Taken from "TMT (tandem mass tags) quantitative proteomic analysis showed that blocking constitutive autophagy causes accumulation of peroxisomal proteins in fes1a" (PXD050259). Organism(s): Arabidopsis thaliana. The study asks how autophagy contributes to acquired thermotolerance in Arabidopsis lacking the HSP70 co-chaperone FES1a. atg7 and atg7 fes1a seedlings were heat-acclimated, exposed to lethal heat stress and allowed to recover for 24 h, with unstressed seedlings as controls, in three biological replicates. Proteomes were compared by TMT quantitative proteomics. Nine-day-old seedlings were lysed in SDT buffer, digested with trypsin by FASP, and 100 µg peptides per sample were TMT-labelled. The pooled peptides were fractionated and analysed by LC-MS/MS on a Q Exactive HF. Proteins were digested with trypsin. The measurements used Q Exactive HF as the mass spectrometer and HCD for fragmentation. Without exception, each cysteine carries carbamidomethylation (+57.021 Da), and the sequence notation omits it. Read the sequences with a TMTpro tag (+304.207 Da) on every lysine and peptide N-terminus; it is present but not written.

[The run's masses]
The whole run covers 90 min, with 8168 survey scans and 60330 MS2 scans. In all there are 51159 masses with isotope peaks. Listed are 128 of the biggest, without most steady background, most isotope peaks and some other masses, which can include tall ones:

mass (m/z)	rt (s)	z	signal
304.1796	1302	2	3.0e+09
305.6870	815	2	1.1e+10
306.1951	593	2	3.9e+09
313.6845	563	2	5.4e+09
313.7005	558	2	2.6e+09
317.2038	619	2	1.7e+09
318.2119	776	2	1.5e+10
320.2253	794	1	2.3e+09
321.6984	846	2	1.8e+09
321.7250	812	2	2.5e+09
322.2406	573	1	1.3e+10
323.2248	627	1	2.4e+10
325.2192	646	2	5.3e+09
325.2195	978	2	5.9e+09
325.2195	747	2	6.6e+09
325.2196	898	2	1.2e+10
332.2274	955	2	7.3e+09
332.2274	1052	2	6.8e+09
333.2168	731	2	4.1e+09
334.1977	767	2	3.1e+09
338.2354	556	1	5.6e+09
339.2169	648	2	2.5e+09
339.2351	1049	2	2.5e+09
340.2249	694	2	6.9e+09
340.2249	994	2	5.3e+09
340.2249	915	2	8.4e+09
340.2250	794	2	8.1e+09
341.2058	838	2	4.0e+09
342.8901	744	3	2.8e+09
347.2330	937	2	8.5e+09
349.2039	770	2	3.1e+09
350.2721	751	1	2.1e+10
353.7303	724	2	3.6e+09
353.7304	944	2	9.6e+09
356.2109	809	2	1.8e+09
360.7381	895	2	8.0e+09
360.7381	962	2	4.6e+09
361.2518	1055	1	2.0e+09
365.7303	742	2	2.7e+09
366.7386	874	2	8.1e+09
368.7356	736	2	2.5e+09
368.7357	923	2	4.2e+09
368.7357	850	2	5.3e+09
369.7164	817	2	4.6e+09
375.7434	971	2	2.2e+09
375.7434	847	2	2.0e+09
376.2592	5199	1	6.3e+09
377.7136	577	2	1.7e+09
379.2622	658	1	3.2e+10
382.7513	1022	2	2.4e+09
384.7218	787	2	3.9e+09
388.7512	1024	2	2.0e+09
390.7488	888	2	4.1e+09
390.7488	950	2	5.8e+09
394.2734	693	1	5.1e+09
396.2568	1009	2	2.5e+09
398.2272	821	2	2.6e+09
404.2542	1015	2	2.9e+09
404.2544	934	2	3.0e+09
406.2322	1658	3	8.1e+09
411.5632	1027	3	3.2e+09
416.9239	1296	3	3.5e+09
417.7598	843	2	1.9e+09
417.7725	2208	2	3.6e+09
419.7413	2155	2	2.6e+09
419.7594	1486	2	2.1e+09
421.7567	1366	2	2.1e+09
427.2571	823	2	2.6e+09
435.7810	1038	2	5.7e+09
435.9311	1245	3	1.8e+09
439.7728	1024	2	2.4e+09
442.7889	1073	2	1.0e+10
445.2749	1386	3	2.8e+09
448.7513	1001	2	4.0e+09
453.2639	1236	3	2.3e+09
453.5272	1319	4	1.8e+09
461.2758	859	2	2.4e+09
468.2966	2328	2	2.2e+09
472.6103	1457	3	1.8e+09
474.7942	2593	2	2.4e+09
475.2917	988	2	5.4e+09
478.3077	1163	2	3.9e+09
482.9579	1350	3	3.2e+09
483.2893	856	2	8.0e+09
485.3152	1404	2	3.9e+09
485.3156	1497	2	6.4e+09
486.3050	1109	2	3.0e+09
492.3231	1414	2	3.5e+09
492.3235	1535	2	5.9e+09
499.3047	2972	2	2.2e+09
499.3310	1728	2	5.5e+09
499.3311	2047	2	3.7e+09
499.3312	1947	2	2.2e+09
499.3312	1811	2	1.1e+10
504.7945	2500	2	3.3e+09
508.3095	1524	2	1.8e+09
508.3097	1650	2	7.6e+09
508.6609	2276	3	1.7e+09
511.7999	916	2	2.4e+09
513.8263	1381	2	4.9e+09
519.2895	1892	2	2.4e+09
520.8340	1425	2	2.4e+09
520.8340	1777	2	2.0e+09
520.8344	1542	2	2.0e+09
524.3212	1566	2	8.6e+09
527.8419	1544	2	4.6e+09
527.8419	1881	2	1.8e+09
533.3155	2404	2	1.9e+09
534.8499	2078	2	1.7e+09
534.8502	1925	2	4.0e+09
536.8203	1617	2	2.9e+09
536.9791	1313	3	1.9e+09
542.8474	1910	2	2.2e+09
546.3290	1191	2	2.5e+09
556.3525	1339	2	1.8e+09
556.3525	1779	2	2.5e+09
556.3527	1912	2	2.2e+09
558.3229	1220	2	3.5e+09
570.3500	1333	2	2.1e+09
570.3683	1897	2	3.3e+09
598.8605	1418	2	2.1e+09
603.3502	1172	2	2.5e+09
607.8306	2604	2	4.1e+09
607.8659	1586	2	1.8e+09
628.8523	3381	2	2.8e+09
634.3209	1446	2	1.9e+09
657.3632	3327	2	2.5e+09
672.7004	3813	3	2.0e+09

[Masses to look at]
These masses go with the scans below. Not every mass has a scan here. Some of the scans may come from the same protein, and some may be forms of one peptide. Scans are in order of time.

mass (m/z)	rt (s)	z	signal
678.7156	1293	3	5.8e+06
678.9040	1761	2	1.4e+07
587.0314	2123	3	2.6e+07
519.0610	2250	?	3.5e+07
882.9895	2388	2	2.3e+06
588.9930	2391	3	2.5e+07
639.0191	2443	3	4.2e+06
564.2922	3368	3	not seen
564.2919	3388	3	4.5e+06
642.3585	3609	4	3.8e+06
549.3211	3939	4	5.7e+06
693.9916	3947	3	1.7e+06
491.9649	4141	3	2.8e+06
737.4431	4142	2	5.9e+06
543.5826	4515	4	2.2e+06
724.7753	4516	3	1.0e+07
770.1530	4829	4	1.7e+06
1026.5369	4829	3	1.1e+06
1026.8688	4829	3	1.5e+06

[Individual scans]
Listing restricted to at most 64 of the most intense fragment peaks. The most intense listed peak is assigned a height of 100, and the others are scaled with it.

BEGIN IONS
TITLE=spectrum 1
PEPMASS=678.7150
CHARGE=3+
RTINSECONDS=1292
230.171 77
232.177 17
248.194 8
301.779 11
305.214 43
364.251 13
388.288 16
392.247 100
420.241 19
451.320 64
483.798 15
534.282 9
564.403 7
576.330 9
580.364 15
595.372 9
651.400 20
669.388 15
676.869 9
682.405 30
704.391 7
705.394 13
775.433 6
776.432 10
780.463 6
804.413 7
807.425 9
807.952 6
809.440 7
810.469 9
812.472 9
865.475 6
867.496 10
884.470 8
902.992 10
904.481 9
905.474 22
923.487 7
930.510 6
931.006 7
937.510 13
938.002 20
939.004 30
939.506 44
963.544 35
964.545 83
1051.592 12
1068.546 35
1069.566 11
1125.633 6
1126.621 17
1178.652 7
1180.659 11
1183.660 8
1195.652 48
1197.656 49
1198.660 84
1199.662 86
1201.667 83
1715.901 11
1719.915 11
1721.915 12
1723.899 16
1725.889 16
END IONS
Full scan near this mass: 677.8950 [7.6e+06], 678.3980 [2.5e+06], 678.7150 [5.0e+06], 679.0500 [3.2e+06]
Putative peptide: DNKPSSDSGSK
Confidence: 99%
Peak labels:
305.214  intact tag
392.247  a1+
420.241  b1+
451.320  y1+
483.798  b3++
534.282  b2+
595.372  y3+
676.869  b7++
682.405  y4+
807.952  y10++
884.470  y6+
1068.546  y8+

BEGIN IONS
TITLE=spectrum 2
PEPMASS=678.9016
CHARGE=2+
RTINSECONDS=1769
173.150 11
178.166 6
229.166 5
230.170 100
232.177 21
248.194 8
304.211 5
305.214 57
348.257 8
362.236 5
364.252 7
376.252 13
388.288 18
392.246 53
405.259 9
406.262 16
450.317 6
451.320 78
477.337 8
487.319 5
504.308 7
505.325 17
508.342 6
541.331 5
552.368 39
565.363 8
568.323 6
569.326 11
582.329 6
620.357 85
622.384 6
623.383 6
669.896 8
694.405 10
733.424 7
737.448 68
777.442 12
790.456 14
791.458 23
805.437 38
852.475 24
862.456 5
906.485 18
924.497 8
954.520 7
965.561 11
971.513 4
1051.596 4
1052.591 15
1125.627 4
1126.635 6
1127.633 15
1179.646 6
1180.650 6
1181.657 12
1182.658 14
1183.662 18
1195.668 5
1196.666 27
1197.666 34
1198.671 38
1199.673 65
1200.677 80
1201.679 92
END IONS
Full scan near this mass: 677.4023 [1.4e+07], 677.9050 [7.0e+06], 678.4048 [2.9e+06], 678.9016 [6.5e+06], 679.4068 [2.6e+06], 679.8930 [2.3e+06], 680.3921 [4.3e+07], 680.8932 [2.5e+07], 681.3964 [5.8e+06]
Putative peptide: SIDGQTK
Confidence: 95%
Peak labels:
305.214  intact tag
364.252  a1+
392.246  b1+
451.320  y1+
477.337  a2+
487.319  b2-H2O+
505.325  b2+
552.368  y2+
620.357  b3+
669.896  p-H2O++
737.448  y4+
777.442  a5+
805.437  b5+
852.475  y5+
906.485  b6+
965.561  y6+

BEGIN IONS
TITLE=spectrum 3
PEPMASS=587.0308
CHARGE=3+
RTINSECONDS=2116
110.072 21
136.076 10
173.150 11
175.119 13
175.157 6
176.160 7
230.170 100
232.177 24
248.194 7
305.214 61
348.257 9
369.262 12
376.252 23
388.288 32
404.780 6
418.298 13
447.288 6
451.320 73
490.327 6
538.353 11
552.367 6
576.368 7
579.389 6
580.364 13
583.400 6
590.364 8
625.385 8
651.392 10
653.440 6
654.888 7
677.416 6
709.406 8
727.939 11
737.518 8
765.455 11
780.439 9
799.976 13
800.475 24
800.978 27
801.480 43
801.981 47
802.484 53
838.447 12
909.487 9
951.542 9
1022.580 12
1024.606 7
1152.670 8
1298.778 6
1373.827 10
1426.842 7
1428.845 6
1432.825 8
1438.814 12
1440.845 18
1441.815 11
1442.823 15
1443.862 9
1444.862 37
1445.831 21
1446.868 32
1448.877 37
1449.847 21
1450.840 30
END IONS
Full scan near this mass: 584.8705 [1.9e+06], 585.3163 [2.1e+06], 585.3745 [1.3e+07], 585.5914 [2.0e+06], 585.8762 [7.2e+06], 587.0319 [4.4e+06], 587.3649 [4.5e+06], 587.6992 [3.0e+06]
Putative peptide: IKEAEEK
Confidence: 35%
Other candidates: KIEEAEK, 25%; KALEEEK, 20%; KLAEEEK, 5%
The evidence is split between these peptides.
Peak labels (top candidate):
305.214  intact tag
418.298  b1+
451.320  y1+
490.327  b3++
580.364  y2+
590.364  b5++
654.888  b6++
709.406  y3+
780.439  y4+
909.487  y5+

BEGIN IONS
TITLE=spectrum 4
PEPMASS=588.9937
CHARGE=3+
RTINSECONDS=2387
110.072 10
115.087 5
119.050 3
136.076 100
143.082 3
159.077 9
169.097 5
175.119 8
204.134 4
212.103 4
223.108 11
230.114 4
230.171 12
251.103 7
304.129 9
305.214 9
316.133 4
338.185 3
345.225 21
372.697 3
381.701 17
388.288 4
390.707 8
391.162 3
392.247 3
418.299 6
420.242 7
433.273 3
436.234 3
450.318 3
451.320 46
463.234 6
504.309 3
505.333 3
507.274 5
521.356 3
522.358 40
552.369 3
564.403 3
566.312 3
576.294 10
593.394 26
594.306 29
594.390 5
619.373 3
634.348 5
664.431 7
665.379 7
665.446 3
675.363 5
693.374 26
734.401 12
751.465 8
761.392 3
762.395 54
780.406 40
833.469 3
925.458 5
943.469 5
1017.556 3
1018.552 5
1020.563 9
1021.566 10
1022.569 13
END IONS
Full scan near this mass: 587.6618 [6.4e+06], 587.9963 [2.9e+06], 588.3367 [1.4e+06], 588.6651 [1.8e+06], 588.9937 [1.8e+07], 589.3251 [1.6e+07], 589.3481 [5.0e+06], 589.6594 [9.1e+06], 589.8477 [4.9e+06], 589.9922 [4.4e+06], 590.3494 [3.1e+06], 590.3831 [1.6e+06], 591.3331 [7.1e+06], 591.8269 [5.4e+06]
Putative peptide: DSSVSYASAAAK
Confidence: 99%
Peak labels:
115.087  int(AA-CO)
136.076  imm(Y)
143.082  int(AA)
159.077  int(AS)
212.103  int(ASA-H2O)
223.108  int(SY-CO)
230.114  int(ASA)
251.103  int(SY)
305.214  intact tag
392.247  a1+
420.242  b1+
451.320  y1+
505.333  y2-NH3+
507.274  b2+
522.358  y2+
566.312  a3+
576.294  b3-H2O+
593.394  y3+
594.306  b3+
664.431  y4+
665.379  a4+
675.363  b4-H2O+
693.374  b4+
751.465  y5+
762.395  b5-H2O+
780.406  b5+
925.458  b6-H2O+
943.469  b6+

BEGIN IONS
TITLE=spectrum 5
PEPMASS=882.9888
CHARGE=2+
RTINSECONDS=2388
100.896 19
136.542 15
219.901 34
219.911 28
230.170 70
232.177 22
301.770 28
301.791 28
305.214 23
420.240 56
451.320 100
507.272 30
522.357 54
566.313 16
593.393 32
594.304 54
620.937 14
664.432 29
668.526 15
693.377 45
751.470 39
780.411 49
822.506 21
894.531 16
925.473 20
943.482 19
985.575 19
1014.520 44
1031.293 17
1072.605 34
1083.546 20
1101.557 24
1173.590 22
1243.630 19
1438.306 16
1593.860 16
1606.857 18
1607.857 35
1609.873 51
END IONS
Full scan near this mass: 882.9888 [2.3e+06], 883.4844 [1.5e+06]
The same neutral mass as scan 4, at another charge and at about the same time. The peaks in common include that scan's b4+, b5+, b6+, y1+, y2+, y3+, y4+ and y5+.
Putative peptide: DSSVSYASAAAK
Confidence: 99%
Peak labels:
305.214  intact tag
420.240  b1+
451.320  y1+
507.272  b2+
522.357  y2+
566.313  a3+
593.393  y3+
594.304  b3+
664.432  y4+
693.377  b4+
751.470  y5+
780.411  b5+
822.506  y6+
925.473  b6-H2O+
943.482  b6+
985.575  y7+
1014.520  b7+
1072.605  y8+
1083.546  b8-H2O+
1101.557  b8+
1243.630  b10+

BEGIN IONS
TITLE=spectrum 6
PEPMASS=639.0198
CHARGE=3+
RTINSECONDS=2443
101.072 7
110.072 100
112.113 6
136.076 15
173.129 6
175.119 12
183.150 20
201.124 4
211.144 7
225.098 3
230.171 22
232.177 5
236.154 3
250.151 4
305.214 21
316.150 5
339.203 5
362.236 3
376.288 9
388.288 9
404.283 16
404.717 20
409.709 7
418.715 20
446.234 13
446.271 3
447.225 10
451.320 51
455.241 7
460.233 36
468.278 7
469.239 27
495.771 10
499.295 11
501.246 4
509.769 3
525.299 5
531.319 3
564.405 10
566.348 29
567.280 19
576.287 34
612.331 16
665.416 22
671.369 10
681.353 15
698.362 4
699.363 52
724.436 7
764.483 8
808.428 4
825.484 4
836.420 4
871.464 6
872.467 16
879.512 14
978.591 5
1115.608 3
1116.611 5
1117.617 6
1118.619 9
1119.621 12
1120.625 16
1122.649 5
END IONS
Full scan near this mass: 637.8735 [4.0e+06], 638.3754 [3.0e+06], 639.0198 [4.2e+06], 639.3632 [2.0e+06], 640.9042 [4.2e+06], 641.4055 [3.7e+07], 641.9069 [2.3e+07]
Putative peptide: YGSSHTVDVVDK
Confidence: 99%
Peak labels:
110.072  imm(H)
136.076  imm(Y)
173.129  int(TV-CO)
201.124  int(TV)
225.098  int(SH)
305.214  intact tag
316.150  int(TVD)
409.709  b5-H2O++
418.715  b5++
451.320  y1+
460.233  b6-H2O++
468.278  b1+
469.239  b6++
509.769  b7-H2O++
525.299  b2+
566.348  y2+
567.280  b8-H2O++
576.287  b8++
612.331  b3+
665.416  y3+
671.369  a4+
681.353  b4-H2O+
699.363  b4+
764.483  y4+
808.428  a5+
836.420  b5+
879.512  y5+

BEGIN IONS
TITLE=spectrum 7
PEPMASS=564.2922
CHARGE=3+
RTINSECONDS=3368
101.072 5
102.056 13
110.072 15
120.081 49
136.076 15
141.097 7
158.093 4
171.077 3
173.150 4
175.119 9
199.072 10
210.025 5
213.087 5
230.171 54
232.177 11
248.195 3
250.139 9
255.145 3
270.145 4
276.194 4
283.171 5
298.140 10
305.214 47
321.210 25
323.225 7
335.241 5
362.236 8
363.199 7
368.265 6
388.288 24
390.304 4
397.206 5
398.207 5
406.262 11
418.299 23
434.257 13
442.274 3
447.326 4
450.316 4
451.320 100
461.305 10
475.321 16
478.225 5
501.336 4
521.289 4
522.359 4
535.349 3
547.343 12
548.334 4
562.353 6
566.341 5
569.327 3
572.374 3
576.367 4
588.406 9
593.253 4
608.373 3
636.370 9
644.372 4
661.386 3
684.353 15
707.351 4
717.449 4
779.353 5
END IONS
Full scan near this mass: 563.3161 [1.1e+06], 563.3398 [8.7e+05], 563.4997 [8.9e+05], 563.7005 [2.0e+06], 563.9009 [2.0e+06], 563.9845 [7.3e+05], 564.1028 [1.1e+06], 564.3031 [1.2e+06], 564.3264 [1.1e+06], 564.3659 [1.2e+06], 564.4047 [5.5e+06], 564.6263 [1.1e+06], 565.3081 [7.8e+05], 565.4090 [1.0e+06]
Putative peptide: LM(+15.99)AFQSVDDSTR selected as M+1
Confidence: 65%
Other candidates: anything else, 35%
Peak labels:
101.072  imm(Q)
120.081  imm(F)
158.093  y1-NH3+
175.119  y1+
305.214  intact tag
363.199  y3+
390.304  a1+
418.299  b1+
478.225  y4+
501.336  b2-CH4SO+
572.374  b3-CH4SO+
593.253  y5+
608.373  a3+
636.370  b3+
779.353  y7+

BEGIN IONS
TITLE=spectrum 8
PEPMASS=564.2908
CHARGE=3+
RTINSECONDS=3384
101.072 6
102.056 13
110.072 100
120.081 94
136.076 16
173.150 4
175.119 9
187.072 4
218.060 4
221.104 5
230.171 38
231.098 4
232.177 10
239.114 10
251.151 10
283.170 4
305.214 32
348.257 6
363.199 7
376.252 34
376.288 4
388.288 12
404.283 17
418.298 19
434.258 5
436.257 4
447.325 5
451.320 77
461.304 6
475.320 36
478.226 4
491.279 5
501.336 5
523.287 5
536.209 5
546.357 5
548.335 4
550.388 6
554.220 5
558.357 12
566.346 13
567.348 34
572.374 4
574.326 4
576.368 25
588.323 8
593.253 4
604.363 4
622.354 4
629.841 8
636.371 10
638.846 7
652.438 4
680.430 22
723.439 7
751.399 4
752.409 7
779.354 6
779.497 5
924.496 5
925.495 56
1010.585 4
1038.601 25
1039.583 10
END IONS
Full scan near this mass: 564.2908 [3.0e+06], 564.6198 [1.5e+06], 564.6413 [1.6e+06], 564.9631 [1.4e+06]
Putative peptide: LM(+15.99)AFQSVDDSTR selected as M+1
Confidence: 65%
Other candidates: anything else, 35%
Peak labels:
101.072  imm(Q)
120.081  imm(F)
175.119  y1+
305.214  intact tag
363.199  y3+
418.298  b1+
478.226  y4+
501.336  b2-CH4SO+
572.374  b3-CH4SO+
593.253  y5+
636.371  b3+
779.354  y7+

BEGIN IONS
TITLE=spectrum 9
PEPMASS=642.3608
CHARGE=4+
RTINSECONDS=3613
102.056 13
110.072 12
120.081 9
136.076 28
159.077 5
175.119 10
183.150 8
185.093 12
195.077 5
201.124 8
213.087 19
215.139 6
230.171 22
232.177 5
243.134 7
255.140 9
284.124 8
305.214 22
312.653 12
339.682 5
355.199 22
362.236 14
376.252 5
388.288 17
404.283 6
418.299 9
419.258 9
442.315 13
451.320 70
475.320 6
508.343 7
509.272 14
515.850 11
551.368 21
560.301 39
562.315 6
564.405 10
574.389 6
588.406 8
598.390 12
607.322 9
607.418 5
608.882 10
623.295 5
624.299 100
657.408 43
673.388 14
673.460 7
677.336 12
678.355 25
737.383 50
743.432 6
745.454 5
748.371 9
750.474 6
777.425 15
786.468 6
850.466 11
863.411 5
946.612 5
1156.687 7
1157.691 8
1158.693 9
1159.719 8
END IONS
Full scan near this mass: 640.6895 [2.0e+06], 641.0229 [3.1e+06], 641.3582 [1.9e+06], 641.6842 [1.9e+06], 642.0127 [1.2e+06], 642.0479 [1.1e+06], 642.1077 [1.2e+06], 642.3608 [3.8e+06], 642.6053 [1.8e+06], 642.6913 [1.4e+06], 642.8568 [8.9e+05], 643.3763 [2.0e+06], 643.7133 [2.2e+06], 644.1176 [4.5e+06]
Putative peptide: GM(+15.99)DIIETGDPDAFKK selected as M+1
Confidence: 99%
Peak labels:
102.056  imm(E)
120.081  imm(F)
159.077  int(TG)
185.093  int(DP-CO)
213.087  int(DP)
215.139  int(IE-CO)
243.134  int(IE)
284.124  int(PDA)
305.214  intact tag
362.236  b1+
442.315  y2++
451.320  y1+
509.272  b2+
515.850  y3++
551.368  y4++
560.301  b3-CH4SO+
608.882  y5++
624.299  b3+
657.408  y6++
673.388  b4-CH4SO+
737.383  b4+
743.432  y8++
786.468  b5-CH4SO+
850.466  b5+

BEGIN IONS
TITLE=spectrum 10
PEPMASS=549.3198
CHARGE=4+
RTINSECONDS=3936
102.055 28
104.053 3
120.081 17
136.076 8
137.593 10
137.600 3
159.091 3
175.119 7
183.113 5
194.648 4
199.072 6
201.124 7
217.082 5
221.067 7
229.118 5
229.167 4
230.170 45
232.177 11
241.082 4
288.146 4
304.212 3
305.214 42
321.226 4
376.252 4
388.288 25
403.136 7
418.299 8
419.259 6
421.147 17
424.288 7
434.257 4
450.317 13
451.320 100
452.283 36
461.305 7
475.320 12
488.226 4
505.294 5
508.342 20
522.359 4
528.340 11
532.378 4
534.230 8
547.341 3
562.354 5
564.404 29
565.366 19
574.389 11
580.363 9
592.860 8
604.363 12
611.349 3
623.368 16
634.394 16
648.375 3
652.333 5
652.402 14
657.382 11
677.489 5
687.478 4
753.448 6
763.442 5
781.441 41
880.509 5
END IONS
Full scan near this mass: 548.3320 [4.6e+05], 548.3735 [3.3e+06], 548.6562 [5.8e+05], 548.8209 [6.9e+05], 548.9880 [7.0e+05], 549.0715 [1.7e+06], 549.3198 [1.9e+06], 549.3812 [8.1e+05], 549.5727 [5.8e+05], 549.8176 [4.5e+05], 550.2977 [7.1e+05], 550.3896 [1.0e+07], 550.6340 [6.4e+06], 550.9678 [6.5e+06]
Putative peptide: FISEVEEKDGK selected as M+1
Confidence: 99%
Peak labels:
102.055  imm(E)
120.081  imm(F)
183.113  int(IS-H2O)
199.072  int(SE-H2O)
201.124  int(IS)
217.082  int(SE)
229.118  int(EV)
305.214  intact tag
424.288  a1+
451.320  y1+
452.283  b1+
508.342  y2+
528.340  y4++
562.354  int(EK)
565.366  b2+
592.860  y5++
623.368  y3+
634.394  b3-H2O+
648.375  y6-H2O++
652.402  b3+
657.382  y6++
753.448  a4+
781.441  b4+
880.509  b5+

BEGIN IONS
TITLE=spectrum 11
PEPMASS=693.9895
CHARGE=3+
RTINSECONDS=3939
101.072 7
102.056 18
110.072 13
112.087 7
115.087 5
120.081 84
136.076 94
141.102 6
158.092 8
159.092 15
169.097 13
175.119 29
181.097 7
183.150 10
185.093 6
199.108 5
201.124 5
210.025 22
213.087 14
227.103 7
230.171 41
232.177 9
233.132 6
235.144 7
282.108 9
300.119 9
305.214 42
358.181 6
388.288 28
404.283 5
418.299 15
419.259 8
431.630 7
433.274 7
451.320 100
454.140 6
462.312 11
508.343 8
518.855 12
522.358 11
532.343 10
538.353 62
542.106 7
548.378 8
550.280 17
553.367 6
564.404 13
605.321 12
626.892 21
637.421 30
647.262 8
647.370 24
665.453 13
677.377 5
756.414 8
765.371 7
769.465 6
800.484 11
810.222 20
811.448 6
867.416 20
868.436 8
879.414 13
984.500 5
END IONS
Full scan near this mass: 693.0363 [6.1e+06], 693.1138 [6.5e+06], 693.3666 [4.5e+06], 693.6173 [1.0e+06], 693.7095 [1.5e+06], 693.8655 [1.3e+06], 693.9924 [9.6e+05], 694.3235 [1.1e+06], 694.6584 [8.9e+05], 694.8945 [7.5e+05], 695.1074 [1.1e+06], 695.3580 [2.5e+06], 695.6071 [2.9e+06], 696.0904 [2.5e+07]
Putative peptide: unknown

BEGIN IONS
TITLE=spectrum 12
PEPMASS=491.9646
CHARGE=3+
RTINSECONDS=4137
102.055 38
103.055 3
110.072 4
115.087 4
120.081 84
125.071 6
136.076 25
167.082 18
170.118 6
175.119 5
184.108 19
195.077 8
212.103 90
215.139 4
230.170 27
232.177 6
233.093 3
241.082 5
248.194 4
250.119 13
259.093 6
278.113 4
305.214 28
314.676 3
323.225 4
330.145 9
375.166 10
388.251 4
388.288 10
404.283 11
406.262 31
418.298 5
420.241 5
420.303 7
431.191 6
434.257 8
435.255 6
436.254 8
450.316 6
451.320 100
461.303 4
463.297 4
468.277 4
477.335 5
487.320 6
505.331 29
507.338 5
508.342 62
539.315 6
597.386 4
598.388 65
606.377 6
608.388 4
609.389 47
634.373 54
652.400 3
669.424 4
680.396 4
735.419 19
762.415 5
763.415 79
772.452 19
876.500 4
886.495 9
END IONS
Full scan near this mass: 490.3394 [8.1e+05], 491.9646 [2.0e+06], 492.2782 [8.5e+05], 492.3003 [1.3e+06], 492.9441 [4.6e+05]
Putative peptide: TVEEIFK
Confidence: 99%
Peak labels:
102.055  imm(E)
120.081  imm(F)
241.082  int(EE-H2O)
259.093  int(EE)
305.214  intact tag
406.262  b1+
451.320  y1+
477.335  a2+
487.320  b2-H2O+
505.331  b2+
598.388  y2+
606.377  a3+
634.373  b3+
735.419  a4+
763.415  b4+
876.500  b5+

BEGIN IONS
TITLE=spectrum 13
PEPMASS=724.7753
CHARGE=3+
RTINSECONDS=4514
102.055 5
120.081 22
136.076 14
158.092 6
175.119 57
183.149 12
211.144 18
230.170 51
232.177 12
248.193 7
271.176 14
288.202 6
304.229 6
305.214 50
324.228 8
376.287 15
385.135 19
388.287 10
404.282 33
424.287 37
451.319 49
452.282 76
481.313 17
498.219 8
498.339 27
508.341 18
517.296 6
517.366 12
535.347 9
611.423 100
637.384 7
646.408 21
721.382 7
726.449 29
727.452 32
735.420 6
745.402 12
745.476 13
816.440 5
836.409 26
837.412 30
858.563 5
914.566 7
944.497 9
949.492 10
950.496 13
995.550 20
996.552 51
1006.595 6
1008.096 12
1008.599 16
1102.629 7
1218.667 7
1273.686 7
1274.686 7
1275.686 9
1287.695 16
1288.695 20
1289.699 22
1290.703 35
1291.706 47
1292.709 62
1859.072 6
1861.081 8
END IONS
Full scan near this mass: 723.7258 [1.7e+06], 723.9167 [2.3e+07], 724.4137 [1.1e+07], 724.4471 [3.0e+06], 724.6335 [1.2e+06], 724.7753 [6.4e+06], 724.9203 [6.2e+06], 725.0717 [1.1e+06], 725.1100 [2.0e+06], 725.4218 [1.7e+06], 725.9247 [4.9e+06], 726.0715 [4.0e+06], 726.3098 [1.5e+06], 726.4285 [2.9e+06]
Putative peptide: VLEVLEDKEGK selected as M+1
Confidence: 90%
Peak labels:
102.055  imm(E)
305.214  intact tag
376.287  a1+
404.282  b1+
451.319  y1+
508.341  y2+
517.366  b2+
535.347  y4++
637.384  y3+
646.408  b3+
745.476  b4+
858.563  b5+
1102.629  b7+

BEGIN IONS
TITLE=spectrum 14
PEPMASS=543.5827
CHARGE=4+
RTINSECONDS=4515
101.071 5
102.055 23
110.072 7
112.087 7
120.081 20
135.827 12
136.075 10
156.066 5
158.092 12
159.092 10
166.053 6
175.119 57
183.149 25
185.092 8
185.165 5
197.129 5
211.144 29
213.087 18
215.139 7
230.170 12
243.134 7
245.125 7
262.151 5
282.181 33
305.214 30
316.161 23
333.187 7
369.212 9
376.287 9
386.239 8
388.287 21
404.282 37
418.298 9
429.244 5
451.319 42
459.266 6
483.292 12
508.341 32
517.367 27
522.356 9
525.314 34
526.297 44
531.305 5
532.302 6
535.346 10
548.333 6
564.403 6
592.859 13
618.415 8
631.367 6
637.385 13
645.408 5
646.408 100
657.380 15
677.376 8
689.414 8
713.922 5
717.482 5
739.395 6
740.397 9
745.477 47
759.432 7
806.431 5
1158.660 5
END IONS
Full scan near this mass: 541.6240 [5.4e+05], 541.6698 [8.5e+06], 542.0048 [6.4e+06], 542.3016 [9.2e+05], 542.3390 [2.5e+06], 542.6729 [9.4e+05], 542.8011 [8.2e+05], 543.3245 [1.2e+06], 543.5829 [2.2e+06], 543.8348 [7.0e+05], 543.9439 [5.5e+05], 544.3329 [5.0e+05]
Putative peptide: VLEVLEDKEGK
Confidence: 99%
Peak labels:
102.055  imm(E)
305.214  intact tag
376.287  a1+
404.282  b1+
451.319  y1+
508.341  y2+
517.367  b2+
535.346  y4++
592.859  y5++
618.415  a3+
637.385  y3+
646.408  b3+
657.380  y6++
677.376  int(EDK)
713.922  y7++
717.482  a4+
745.477  b4+

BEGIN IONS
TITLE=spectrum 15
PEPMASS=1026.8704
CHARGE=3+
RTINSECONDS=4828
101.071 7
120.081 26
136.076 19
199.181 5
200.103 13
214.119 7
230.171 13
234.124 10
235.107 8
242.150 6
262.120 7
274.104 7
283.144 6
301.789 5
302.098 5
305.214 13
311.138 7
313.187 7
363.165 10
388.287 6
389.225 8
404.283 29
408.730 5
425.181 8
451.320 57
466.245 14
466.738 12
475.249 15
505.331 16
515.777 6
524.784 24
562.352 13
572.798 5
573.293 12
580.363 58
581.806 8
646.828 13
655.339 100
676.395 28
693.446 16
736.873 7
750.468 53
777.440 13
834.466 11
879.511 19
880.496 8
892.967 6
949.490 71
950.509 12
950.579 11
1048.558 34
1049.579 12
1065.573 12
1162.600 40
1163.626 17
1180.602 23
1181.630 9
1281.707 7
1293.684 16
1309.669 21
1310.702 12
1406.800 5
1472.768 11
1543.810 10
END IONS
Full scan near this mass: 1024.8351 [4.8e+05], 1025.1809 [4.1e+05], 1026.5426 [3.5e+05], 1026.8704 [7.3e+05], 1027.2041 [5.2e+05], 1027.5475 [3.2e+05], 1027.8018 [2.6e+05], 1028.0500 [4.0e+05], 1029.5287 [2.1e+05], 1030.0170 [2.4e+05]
Putative peptide: VTGNTGDVNFYAQLIDDAEGLEK selected as M+1
Confidence: 99%
Peak labels:
101.071  imm(Q)
120.081  imm(F)
136.076  imm(Y)
200.103  int(AQ)
214.119  int(VN)
234.124  int(NF-CO)
235.107  int(YA)
242.150  int(QL)
262.120  int(NF)
274.104  int(TGD)
283.144  int(FY-CO)
302.098  int(DDA)
305.214  intact tag
311.138  int(FY)
313.187  int(AQL)
363.165  int(YAQ)
404.283  b1+
425.181  int(NFY)
451.320  y1+
505.331  b2+
562.352  b3+
580.363  y2+
676.395  b4+
693.446  y3+
750.468  y4+
777.440  b5+
834.466  b6+
879.511  y5+
949.490  b7+
1048.558  b8+
1065.573  y7+
1162.600  b9+
1180.602  y8+
1293.684  y9+
1309.669  b10+

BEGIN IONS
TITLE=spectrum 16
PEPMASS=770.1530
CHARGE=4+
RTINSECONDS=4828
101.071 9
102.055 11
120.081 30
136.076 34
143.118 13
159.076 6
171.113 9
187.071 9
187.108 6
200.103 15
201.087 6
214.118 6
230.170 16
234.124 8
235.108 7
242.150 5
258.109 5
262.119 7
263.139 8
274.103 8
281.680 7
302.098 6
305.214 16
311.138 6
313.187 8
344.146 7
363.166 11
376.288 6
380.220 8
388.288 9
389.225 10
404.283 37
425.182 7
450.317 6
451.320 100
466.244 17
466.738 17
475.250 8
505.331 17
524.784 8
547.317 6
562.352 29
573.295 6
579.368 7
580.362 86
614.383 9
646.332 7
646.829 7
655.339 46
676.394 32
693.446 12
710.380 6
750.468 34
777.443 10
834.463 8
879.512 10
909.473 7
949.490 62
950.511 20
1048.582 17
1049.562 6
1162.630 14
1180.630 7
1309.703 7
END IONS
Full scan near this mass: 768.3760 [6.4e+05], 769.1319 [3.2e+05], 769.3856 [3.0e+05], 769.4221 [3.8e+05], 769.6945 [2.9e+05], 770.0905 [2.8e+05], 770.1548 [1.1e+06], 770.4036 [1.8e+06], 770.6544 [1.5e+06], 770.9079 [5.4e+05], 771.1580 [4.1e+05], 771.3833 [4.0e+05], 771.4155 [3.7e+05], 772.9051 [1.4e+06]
Putative peptide: VTGNTGDVNFYAQLIDDAEGLEK
Confidence: 99%
Peak labels:
101.071  imm(Q)
102.055  imm(E)
120.081  imm(F)
136.076  imm(Y)
143.118  int(GL-CO)
159.076  int(TG)
171.113  int(GL)
187.071  int(DA)
200.103  int(AQ)
201.087  int(AE)
214.118  int(VN)
234.124  int(NF-CO)
235.108  int(YA)
242.150  int(QL)
258.109  int(AEG)
262.119  int(NF)
274.103  int(TGD)
281.680  y2-H2O++
302.098  int(DDA)
305.214  intact tag
311.138  int(FY)
313.187  int(AQL)
344.146  int(IDD)
363.166  int(YAQ)
376.288  a1+
404.283  b1+
425.182  int(NFY)
451.320  y1+
505.331  b2+
562.352  b3+
580.362  y2+
676.394  b4+
693.446  y3+
750.468  y4+
777.443  b5+
834.463  b6+
879.512  y5+
949.490  b7+

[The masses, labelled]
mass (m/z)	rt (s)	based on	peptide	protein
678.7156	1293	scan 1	DNKPSSDSGSK	AL2
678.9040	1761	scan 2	SIDGQTK	AL2
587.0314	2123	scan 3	IKEAEEK (only a guess)	CPN20, if the peptide is right
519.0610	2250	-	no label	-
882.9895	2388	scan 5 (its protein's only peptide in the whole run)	DSSVSYASAAAK	AmmeMemoRadiSam system protein B (Q9SIR5) (rests on one peptide)
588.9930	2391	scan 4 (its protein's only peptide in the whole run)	DSSVSYASAAAK	AmmeMemoRadiSam system protein B (Q9SIR5) (rests on one peptide)
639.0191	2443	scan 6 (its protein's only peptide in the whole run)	YGSSHTVDVVDK	At2g44790 (rests on one peptide)
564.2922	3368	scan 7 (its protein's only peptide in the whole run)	LM(+15.99)AFQSVDDSTR selected as M+1 (uncertain)	PSD3, if the peptide is right (rests on one peptide)
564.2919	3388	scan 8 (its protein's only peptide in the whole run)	LM(+15.99)AFQSVDDSTR selected as M+1 (uncertain)	PSD3, if the peptide is right (rests on one peptide)
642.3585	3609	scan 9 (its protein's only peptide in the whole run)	GM(+15.99)DIIETGDPDAFKK selected as M+1	AmmeMemoRadiSam system protein B (Q9SIR5) (rests on one peptide)
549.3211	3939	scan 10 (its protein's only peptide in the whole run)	FISEVEEKDGK selected as M+1	SSL10 (rests on one peptide)
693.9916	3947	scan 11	no label	-
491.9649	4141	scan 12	TVEEIFK	AL2 (or a close relative)
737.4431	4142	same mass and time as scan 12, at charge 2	TVEEIFK	AL2 (or a close relative)
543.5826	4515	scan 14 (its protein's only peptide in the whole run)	VLEVLEDKEGK	SSL10 (rests on one peptide)
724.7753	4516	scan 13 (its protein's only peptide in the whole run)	VLEVLEDKEGK selected as M+1	SSL10 (rests on one peptide)
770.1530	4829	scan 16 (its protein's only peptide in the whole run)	VTGNTGDVNFYAQLIDDAEGLEK	IMPA2 (rests on one peptide)
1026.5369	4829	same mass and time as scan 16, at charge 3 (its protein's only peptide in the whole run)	VTGNTGDVNFYAQLIDDAEGLEK	IMPA2 (rests on one peptide)
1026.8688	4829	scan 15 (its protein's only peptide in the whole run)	VTGNTGDVNFYAQLIDDAEGLEK selected as M+1	IMPA2 (rests on one peptide)

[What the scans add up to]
- Scans 1, 2 and 12: 3 peptides of PHD finger protein ALFIN-LIKE 2 (AL2, Q9SRM4). These scans cover residues 12-18, 144-154 and 162-168 of its 246 residues. 1 of the peptides could also come from a close relative.
- Scans 4, 5 and 9: 2 peptides of AmmeMemoRadiSam system protein B (At2g25280, Q9SIR5). These scans cover residues 216-230 and 277-288 of its 291 residues.
- Scans 10, 13 and 14: 2 peptides of Protein STRICTOSIDINE SYNTHASE-LIKE 10 (SSL10, Q4V3D9). These scans cover residues 334-344 and 348-358 of its 374 residues.